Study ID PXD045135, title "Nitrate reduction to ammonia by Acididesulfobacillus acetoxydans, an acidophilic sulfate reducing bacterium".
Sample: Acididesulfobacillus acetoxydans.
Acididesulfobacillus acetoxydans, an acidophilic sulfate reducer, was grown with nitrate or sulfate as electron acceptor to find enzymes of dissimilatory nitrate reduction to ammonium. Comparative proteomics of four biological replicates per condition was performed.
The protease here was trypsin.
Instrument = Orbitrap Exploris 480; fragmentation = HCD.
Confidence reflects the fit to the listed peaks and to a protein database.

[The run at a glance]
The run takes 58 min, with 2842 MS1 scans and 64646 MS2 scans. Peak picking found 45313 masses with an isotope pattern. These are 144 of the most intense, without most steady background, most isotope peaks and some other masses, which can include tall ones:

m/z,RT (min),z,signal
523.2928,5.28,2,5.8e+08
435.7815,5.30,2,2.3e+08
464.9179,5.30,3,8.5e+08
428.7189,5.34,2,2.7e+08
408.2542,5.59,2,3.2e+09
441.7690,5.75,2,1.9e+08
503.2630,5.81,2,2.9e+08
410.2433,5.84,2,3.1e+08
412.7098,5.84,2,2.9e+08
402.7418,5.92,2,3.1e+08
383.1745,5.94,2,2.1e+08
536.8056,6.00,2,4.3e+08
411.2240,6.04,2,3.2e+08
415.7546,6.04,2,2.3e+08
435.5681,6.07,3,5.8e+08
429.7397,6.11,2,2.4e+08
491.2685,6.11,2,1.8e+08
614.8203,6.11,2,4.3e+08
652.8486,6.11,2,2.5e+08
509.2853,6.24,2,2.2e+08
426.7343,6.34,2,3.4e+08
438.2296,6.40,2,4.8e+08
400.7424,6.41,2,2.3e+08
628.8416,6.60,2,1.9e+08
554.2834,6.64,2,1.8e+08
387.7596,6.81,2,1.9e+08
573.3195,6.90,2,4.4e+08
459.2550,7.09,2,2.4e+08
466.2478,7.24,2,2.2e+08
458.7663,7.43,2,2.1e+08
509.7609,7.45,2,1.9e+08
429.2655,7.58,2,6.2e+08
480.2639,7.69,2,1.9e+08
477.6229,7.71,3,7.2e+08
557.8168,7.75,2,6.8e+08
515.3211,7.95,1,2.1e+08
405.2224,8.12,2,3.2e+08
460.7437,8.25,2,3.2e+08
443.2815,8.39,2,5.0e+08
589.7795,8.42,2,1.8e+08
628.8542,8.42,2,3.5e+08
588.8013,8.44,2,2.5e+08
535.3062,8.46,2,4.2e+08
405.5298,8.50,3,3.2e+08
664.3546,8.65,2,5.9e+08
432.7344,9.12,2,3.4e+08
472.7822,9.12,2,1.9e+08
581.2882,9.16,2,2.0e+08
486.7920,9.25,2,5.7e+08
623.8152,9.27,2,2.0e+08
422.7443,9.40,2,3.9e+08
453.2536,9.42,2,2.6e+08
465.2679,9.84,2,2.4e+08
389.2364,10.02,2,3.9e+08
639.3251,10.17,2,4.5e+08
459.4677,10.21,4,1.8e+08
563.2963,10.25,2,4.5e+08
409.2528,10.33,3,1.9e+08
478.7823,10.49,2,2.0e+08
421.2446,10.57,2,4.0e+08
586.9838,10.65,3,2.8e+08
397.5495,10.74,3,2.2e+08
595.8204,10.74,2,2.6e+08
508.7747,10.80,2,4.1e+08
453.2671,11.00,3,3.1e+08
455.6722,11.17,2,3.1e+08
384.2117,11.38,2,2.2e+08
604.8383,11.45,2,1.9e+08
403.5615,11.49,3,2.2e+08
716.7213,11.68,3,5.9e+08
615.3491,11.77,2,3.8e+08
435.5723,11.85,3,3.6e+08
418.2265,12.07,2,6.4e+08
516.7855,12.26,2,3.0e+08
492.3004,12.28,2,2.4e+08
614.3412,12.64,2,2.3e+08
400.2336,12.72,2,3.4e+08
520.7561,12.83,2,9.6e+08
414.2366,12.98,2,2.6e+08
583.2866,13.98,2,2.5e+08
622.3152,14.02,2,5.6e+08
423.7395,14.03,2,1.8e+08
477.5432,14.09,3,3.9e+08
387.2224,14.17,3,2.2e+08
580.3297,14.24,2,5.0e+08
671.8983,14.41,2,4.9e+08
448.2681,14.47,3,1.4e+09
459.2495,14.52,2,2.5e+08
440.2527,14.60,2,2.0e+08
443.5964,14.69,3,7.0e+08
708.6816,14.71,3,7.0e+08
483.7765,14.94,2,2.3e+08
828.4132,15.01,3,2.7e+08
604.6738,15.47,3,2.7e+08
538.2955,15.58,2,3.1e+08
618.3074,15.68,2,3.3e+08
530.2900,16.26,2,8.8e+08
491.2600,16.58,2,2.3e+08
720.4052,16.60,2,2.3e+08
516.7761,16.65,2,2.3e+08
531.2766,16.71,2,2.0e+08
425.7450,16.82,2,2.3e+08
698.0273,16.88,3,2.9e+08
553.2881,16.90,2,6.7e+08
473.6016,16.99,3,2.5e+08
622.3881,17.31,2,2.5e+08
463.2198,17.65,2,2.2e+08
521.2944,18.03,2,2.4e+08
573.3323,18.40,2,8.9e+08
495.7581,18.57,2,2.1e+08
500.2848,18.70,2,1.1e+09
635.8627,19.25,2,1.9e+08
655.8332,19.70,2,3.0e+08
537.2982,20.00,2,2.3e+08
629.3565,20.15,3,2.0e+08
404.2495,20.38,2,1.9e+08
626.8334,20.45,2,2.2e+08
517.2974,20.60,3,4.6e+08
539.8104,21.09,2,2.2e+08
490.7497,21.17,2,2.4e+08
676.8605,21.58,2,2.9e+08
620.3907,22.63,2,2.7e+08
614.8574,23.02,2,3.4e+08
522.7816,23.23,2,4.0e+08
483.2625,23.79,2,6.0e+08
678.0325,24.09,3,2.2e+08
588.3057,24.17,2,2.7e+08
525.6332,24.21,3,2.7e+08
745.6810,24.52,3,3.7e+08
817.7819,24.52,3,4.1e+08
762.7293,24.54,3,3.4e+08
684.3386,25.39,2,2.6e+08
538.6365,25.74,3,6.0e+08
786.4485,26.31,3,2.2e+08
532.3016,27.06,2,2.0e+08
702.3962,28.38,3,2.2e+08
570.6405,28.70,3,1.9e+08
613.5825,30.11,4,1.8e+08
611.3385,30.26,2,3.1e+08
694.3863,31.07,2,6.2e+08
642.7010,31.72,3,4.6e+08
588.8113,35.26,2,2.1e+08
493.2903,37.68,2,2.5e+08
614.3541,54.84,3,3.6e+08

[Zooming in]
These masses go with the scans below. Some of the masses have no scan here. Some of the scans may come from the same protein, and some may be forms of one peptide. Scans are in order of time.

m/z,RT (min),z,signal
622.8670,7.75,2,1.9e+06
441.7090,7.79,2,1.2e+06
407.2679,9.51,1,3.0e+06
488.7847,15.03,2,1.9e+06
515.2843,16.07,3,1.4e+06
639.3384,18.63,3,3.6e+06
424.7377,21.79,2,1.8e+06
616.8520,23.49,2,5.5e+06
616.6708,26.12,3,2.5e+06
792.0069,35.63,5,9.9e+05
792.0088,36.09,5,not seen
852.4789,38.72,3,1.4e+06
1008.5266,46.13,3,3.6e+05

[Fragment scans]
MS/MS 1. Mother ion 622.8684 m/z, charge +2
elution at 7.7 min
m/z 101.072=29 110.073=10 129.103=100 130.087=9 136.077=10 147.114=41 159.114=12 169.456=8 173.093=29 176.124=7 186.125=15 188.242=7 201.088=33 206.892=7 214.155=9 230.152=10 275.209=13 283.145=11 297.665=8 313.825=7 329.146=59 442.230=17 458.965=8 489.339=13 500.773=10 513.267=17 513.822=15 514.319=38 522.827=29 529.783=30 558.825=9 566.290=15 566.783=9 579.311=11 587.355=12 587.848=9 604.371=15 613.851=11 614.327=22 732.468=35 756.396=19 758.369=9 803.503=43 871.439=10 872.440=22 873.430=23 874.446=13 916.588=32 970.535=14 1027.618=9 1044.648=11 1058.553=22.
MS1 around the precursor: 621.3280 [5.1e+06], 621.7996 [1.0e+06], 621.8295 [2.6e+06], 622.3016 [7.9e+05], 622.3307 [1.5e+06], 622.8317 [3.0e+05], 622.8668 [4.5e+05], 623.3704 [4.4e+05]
ID: AEQLAKDLTKK 0.99
Protein: Bacterial extracellular solute-binding protein (DEACI_0577, A0A8S0XBP5)
Peak annotations: imm Q 101.072; y1-H2O 129.103; y1-NH3 130.087; y1 147.114; a2 173.093; b2 201.088; internal TK 230.152; y2 275.209; b3 329.146; b4 442.230; y4 489.339; b5 513.267; y9-H2O++ 513.822; y9-NH3++ 514.319; y9++ 522.827; y10++ 587.355; y5 604.371; p-H2O++ 613.851; y6 732.468; b7 756.396; y7 803.503; y8 916.588; b9 970.535; y9-NH3 1027.618; y9 1044.648

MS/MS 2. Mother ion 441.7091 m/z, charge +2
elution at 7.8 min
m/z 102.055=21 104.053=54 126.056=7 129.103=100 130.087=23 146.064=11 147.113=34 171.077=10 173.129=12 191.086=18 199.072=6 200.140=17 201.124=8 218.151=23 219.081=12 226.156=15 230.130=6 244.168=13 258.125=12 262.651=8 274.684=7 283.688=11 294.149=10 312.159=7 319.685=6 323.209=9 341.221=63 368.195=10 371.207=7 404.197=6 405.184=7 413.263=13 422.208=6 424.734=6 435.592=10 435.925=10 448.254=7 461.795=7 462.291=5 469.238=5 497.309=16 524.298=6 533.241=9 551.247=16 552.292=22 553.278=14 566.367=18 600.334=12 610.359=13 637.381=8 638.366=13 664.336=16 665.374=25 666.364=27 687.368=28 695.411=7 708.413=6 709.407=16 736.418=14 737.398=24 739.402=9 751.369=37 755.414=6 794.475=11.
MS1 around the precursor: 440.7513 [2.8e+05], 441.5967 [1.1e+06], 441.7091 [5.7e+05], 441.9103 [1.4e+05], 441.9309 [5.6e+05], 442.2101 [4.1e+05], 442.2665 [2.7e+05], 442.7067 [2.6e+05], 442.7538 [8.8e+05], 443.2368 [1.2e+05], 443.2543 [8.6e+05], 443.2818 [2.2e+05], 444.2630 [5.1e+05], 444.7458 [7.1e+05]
ID: MSIEQM(ox)K 0.99
Protein: Bacterial extracellular solute-binding protein (DEACI_0577, A0A8S0XBP5)
Peak annotations: imm E 102.055; imm M 104.053; y1-H2O 129.103; y1-NH3 130.087; y1 147.113; a2 191.086; b2 219.081; y2 294.149; y3-H2O 404.197; y3-NH3 405.184; y3 422.208; y4-H2O 533.241; y4 551.247; y5-CH4SO 600.334; y5 664.336; y6-CH4SO 687.368; y6 751.369
Likely interfering peptide: ESIAKVEPKPPK (3+, m/z 441.60): y2 244.168; y3 341.221; y5 566.367; y6 695.411; y7 794.475

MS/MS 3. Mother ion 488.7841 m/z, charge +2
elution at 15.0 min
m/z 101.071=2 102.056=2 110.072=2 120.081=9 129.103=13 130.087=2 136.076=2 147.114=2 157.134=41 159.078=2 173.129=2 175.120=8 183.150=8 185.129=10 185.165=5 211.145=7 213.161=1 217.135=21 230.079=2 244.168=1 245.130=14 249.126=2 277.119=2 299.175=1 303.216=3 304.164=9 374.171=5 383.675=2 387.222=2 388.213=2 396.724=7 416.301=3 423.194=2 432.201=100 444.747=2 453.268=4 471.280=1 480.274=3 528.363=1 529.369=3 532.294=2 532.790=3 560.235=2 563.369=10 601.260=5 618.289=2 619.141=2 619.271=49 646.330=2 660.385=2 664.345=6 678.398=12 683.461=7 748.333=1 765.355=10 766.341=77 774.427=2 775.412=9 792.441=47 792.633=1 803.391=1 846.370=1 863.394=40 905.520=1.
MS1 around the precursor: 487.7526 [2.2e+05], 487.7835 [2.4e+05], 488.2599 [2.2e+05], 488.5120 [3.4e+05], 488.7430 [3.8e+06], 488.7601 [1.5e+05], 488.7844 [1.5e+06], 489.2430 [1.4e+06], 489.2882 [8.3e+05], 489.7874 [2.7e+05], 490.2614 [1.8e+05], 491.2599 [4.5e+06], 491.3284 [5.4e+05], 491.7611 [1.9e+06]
ID: AINDFIRK 0.99
Protein: Uroporphyrinogen decarboxylase (DEACI_1567, A0A8S0WN06)
Peak annotations: imm F 120.081; y1-H2O 129.103; y1-NH3 130.087; y1 147.114; a2 157.134; b2 185.129; b3 299.175; y2 303.216; y6-NH3++ 388.213; y6++ 396.724; y3 416.301; y7++ 453.268; p-NH3++ 480.274; internal DFIR 532.294; y4 563.369; y5-H2O 660.385; y5 678.398; y6-H2O 774.427; y6-NH3 775.412; y6 792.441; y7 905.520

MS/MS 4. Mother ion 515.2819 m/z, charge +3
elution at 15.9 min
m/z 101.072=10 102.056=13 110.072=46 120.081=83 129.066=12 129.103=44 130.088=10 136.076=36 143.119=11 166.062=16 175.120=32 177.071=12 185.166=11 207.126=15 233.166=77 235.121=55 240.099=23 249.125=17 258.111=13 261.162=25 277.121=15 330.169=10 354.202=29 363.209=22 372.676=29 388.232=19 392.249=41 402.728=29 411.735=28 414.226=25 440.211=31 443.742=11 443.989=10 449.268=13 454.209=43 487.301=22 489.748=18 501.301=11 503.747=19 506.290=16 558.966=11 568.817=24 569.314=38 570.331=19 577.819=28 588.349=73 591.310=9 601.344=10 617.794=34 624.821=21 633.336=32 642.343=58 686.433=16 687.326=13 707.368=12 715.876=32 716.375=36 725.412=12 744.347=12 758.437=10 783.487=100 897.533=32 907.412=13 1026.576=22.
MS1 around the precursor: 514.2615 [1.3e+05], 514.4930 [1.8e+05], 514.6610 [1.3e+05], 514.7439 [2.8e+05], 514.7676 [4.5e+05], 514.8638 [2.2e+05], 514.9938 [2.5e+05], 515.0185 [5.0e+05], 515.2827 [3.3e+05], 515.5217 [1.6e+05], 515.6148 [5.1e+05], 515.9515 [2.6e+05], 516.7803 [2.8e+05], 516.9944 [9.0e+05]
ID: IFEQENPGIKVNR 0.99
Protein: Bacterial extracellular solute-binding protein (DEACI_0577, A0A8S0XBP5)
Peak annotations: imm Q 101.072; imm E 102.056; imm F 120.081; y1 175.120; a2 233.166; internal EQ-H2O 240.099; internal FE-CO 249.125; internal EQ 258.111; b2 261.162; internal FE 277.121; y3 388.232; y7++ 392.249; y8++ 449.268; y10-H2O++ 568.817; y10-NH3++ 569.314; y10++ 577.819; y11-H2O++ 633.336; y11++ 642.343; y6 686.433; y12-NH3++ 707.368; y12++ 715.876; y12++ isotope 716.375; y7 783.487; y8 897.533; y9 1026.576
Likely interfering peptide: TYREHGYVLDPHTAVAAR (4+, m/z 514.77): y5 487.301; y6 588.349; b5 687.326; y7 725.412; b6 744.347; b7 907.412

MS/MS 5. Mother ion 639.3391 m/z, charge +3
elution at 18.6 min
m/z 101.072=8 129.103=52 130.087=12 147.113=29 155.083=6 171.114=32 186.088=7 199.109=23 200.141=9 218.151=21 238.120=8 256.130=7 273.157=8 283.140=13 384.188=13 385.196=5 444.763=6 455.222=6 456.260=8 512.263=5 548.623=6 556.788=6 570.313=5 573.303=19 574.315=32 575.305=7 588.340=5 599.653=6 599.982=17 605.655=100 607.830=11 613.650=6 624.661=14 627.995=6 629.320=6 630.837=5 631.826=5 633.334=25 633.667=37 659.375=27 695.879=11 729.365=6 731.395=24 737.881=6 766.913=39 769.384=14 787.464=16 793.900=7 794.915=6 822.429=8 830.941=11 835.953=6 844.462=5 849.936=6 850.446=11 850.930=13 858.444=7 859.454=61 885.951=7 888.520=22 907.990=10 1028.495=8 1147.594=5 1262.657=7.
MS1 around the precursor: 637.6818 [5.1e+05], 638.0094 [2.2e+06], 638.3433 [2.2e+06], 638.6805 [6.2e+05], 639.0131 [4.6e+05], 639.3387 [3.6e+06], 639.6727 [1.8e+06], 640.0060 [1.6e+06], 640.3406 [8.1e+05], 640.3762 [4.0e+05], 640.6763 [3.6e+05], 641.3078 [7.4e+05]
ID: TPGQAAKDMQTKAEQLAK 0.99
Protein: Bacterial extracellular solute-binding protein (DEACI_0577, A0A8S0XBP5)
Peak annotations: imm Q 101.072; y1-H2O 129.103; y1-NH3 130.087; y1 147.113; internal PG 155.083; a2 171.114; internal GQ 186.088; b2 199.109; y2-H2O 200.141; y2 218.151; b3-H2O 238.120; b3 256.130; internal PGQ 283.140; b4 384.188; b8++ 385.196; y8++ 444.763; b5 455.222; y16+++ 573.303; y10++ 574.315; y5 588.340; y17+++ 605.655; b12++ 629.320; y11++ 631.826; p-H2O+++ 633.334; p-NH3+++ 633.667; y6 659.375; y12++ 695.879; b14++ 729.365; y13++ 731.395; y14++ 766.913; b8 769.384; y7 787.464; y15-NH3++ 822.429; y15++ 830.941; b16++ 849.936; y16-H2O++ 850.446; y16-NH3++ 850.930; y16++ 859.454; y8 888.520; y17++ 907.990; b10 1028.495; y11 1262.657

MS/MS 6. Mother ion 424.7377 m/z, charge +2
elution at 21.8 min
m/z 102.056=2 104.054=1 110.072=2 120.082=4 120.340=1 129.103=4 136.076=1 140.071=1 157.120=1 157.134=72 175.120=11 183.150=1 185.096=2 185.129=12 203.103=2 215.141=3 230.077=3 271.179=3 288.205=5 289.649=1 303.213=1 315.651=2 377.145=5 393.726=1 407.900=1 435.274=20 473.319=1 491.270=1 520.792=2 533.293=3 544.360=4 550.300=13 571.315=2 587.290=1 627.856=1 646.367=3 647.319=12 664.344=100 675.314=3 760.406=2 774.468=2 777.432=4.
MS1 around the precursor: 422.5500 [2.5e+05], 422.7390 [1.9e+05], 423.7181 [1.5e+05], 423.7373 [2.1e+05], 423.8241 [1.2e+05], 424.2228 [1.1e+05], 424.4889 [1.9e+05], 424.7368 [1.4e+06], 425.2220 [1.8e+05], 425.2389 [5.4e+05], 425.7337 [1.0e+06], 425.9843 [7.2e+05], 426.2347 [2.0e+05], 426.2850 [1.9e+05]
Relative to scan 3, the neutral mass is about 128.09 Da lighter. The peaks in common include scan 3's b2. Shifted by that mass: scan 3's y2 to 175.120 (y1 here), y3 to 288.205 (y2 here), y4 to 435.274 (y3 here), y5 to 550.300 (y4 here), y6 to 664.344 (y5 here).
ID: AINDFIR 0.99
Protein: Uroporphyrinogen decarboxylase (DEACI_1567, A0A8S0WN06)
Peak annotations: imm F 120.082; a2 157.134; y1 175.120; b2 185.129; internal ND 230.077; a3 271.179; y2 288.205; internal NDF 377.145; y3 435.274; y4 550.300; y5-NH3 647.319; y5 664.344; y6-NH3 760.406; y6 777.432

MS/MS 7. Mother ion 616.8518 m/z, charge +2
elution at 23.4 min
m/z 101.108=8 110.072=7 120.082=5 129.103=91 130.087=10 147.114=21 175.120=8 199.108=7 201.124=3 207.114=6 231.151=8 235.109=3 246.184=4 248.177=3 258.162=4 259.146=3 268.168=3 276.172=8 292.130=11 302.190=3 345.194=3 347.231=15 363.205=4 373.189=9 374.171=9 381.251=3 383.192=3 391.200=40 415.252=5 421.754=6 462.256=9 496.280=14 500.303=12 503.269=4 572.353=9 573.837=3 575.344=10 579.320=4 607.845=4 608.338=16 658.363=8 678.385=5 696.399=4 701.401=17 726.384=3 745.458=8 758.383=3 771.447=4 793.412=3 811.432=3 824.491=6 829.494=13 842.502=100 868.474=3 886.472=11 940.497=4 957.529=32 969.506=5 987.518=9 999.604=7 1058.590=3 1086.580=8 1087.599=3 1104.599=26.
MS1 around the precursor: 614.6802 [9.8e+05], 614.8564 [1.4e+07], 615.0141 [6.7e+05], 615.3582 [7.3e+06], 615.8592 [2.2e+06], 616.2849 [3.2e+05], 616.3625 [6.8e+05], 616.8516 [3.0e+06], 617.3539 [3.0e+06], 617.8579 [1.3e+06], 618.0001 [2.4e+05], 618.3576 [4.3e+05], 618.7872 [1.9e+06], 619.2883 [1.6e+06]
ID: KFDPGILDTVK 0.99
Protein: Bacterial extracellular solute-binding protein (DEACI_0577, A0A8S0XBP5)
Peak annotations: a1 101.108; imm F 120.082; y1-H2O 129.103; y1-NH3 130.087; y1 147.114; internal TV 201.124; y2 246.184; a2 248.177; b2-H2O 258.162; b2-NH3 259.146; internal PGI 268.168; b2 276.172; y3 347.231; a3 363.205; b3-H2O 373.189; b3-NH3 374.171; internal PGIL 381.251; internal DPGI 383.192; b3 391.200; y8++ 421.754; y4 462.256; internal PGILD 496.280; y5 575.344; p-H2O++ 607.845; p-NH3++ 608.338; b6 658.363; y7 745.458; b7 771.447; y8-H2O 824.491; y8 842.502; b8 886.472; y9-NH3 940.497; y9 957.529; b9-H2O 969.506; b9 987.518; a10 1058.590; b10 1086.580; y10 1104.599
Likely interfering peptide: SFGLKEAAALAR (2+, m/z 617.35): y1 175.120; b2 235.109; b3 292.130; y6 572.353; y7 701.401; y8 829.494; y10 999.604

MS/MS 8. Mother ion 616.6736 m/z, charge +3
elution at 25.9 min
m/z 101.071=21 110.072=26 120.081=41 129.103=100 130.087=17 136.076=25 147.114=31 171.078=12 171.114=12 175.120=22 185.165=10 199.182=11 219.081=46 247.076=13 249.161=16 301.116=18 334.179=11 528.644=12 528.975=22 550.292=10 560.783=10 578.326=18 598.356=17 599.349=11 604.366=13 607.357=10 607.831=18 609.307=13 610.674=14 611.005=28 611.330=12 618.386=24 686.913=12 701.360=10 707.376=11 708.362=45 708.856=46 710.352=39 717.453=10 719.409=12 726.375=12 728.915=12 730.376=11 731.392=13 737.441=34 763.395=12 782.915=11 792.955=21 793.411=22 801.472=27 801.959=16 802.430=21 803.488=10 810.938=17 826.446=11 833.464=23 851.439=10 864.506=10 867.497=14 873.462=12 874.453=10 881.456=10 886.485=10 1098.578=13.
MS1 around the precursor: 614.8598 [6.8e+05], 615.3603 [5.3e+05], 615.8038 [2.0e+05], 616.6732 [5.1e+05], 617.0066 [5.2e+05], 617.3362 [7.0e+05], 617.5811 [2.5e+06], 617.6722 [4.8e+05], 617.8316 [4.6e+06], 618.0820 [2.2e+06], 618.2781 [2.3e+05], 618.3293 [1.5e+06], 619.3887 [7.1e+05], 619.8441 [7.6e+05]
Relative to scan 1, this peptide measures about 603.28 Da heavier. The peaks in common include that scan's y1, y5 and y7.
ID: DMQTKAEQLAKDLTKK 0.90
Protein: Bacterial extracellular solute-binding protein (DEACI_0577, A0A8S0XBP5)
Peak annotations: imm Q 101.071; y1-H2O 129.103; y1-NH3 130.087; y1 147.114; a2 219.081; b2 247.076; y15+++ 578.326; y5 604.366; p-H2O+++ 610.674; p-H2O+++ isotope 611.005; y12++ 686.913; y13-NH3++ 728.915; y13++ 737.441; y14-NH3++ 792.955; y14++ 801.472; y7 803.488; b15++ 851.439

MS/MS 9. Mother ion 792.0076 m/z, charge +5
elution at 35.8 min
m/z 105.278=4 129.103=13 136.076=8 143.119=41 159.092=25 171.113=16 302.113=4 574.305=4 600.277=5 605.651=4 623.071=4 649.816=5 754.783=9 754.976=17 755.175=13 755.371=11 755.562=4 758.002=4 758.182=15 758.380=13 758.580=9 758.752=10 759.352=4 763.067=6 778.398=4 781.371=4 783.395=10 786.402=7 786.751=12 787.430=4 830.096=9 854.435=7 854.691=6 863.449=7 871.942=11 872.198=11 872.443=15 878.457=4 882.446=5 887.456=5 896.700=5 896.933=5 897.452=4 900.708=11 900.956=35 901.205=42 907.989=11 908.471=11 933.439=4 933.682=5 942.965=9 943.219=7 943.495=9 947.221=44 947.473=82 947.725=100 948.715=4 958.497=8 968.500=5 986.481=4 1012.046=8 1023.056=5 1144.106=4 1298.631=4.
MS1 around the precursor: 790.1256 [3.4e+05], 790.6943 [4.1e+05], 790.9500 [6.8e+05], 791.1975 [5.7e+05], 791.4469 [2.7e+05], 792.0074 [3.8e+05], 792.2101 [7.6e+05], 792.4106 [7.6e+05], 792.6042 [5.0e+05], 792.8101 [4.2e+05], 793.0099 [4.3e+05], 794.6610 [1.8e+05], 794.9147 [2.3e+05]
Compared with scan 5, this peptide measures about 2040.01 Da heavier. The peaks in common include that scan's y10++, y17++ and y17+++.
ID: AVWDAMRPELEAVMANQKTPGQAAKDMQTKAEQLAK 0.60
Protein: Bacterial extracellular solute-binding protein (DEACI_0577, A0A8S0XBP5), if the peptide is right
Peak annotations: y1-H2O 129.103; a2 143.119; imm W 159.092; b2 171.113; y10++ 574.305; y17+++ 605.651; b11++ 649.816; y14-NH3++ 758.380; y22+++ 786.402; y23+++ 830.096; y17++ 907.989; y18++ 958.497; b11 1298.631

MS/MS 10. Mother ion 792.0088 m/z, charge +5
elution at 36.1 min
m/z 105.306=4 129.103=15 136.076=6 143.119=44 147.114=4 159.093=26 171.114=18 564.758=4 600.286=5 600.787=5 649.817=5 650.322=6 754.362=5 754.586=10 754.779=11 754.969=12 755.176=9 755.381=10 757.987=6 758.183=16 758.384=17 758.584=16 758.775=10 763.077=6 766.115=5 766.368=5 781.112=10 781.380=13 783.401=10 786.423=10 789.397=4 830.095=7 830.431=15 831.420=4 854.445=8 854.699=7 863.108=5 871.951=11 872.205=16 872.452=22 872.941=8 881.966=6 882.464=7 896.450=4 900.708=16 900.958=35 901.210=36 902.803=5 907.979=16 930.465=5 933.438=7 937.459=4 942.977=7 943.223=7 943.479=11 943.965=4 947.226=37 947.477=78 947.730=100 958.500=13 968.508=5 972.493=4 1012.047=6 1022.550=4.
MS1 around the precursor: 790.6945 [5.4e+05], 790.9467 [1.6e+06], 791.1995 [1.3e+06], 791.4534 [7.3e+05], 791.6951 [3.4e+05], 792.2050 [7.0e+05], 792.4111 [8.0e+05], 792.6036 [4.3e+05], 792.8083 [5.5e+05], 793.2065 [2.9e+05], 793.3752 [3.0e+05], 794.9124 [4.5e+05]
ID: AVWDAMRPELEAVMANQKTPGQAAKDMQTKAEQLAK 0.90
Protein: Bacterial extracellular solute-binding protein (DEACI_0577, A0A8S0XBP5)
Peak annotations: y1-H2O 129.103; a2 143.119; y1 147.114; imm W 159.093; b2 171.114; b11++ 649.817; b11++ isotope 650.322; y34^5 757.987; y34^5 isotope 758.183; y34^5 2nd isotope 758.384; y34^5 3rd isotope 758.584; y22+++ 786.423; y23+++ 830.095; y23+++ isotope 830.431; y17++ 907.979; y18++ 958.500; y19++ 1022.550

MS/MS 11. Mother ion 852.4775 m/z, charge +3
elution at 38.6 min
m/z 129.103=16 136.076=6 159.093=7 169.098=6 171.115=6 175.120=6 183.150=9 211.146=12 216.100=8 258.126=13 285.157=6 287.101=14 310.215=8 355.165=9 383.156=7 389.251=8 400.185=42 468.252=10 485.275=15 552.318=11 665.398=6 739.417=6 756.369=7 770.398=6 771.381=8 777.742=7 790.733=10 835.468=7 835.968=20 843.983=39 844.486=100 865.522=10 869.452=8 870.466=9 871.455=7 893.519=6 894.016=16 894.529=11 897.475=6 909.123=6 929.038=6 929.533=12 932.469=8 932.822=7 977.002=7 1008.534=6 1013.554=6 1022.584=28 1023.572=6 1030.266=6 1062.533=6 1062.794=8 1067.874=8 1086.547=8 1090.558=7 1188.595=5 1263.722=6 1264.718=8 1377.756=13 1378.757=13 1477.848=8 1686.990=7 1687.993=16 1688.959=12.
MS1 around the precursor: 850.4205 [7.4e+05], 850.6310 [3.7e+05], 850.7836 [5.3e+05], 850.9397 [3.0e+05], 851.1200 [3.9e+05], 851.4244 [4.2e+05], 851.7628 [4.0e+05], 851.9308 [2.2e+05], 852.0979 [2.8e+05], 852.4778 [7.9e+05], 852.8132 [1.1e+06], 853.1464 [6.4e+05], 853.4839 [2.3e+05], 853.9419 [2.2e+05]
ID: IGNDIWAVPIVNGNNLSLLYNKK 0.99
Protein: Bacterial extracellular solute-binding protein (DEACI_0577, A0A8S0XBP5)
Peak annotations: y1-H2O 129.103; imm Y 136.076; imm W 159.093; b2 171.115; b3 285.157; internal GND 287.101; internal VPI 310.215; b4-NH3 383.156; y3 389.251; b4 400.185; y4 552.318; y5 665.398; b7 770.398; y15-NH3++ 835.468; y15++ 843.983; y7 865.522; b8 869.452; y16++ 893.519; y17++ 929.038; y17++ isotope 929.533; y18-NH3++ 1013.554; y11 1263.722; y11 isotope 1264.718; y12 1377.756; y12 isotope 1378.757; y15 1686.990

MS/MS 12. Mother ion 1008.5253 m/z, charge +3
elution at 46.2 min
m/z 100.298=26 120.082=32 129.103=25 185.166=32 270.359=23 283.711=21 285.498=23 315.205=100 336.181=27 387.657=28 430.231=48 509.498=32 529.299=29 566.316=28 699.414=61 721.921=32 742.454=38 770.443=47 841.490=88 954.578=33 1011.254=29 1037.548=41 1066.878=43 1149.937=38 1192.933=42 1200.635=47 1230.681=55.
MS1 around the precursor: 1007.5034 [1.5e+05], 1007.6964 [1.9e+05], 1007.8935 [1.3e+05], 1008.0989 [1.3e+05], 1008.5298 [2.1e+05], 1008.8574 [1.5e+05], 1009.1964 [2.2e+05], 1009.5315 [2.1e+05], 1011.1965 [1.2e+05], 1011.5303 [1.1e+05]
ID: VLSSGKGIGFNAVTEAYEDMIAAGIVDPAK 0.90
Protein: Chaperonin GroEL (groEL, A0A8S0XW11)
Peak annotations: imm F 120.082; y1-H2O 129.103; a2 185.166; y3 315.205; y4 430.231; y5 529.299; b12++ 566.316; y7 699.414; b8 742.454; y8 770.443; y9 841.490; y10 954.578; y12 1200.635; b13 1230.681

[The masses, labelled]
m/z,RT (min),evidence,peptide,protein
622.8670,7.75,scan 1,AEQLAKDLTKK,Bacterial extracellular solute-binding protein (A0A8S0XBP5)
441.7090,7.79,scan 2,MSIEQM(ox)K,Bacterial extracellular solute-binding protein (A0A8S0XBP5)
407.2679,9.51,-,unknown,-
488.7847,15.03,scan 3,AINDFIRK,Uroporphyrinogen decarboxylase (A0A8S0WN06)
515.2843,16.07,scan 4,IFEQENPGIKVNR,Bacterial extracellular solute-binding protein (A0A8S0XBP5)
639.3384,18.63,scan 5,TPGQAAKDMQTKAEQLAK,Bacterial extracellular solute-binding protein (A0A8S0XBP5)
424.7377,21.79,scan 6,AINDFIR,Uroporphyrinogen decarboxylase (A0A8S0WN06)
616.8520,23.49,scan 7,KFDPGILDTVK,Bacterial extracellular solute-binding protein (A0A8S0XBP5)
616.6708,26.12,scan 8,DMQTKAEQLAKDLTKK,Bacterial extracellular solute-binding protein (A0A8S0XBP5)
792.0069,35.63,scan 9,AVWDAMRPELEAVMANQKTPGQAAKDMQTKAEQLAK (uncertain),"Bacterial extracellular solute-binding protein (A0A8S0XBP5), if the peptide is right"
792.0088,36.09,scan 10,AVWDAMRPELEAVMANQKTPGQAAKDMQTKAEQLAK,Bacterial extracellular solute-binding protein (A0A8S0XBP5)
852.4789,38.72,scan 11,IGNDIWAVPIVNGNNLSLLYNKK,Bacterial extracellular solute-binding protein (A0A8S0XBP5)
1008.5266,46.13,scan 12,VLSSGKGIGFNAVTEAYEDMIAAGIVDPAK,groEL

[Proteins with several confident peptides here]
- Scans 1, 2, 4, 5, 7, 8, 10 and 11: 8 peptides of Bacterial extracellular solute-binding protein (DEACI_0577, A0A8S0XBP5). These scans cover residues 65-77, 132-165, 365-371 and 384-424 of its 424 residues. Scan 9 may belong here too.
- Scans 3 and 6: 2 peptides of Uroporphyrinogen decarboxylase (DEACI_1567, A0A8S0WN06). These scans cover residues 247-254 of its 377 residues.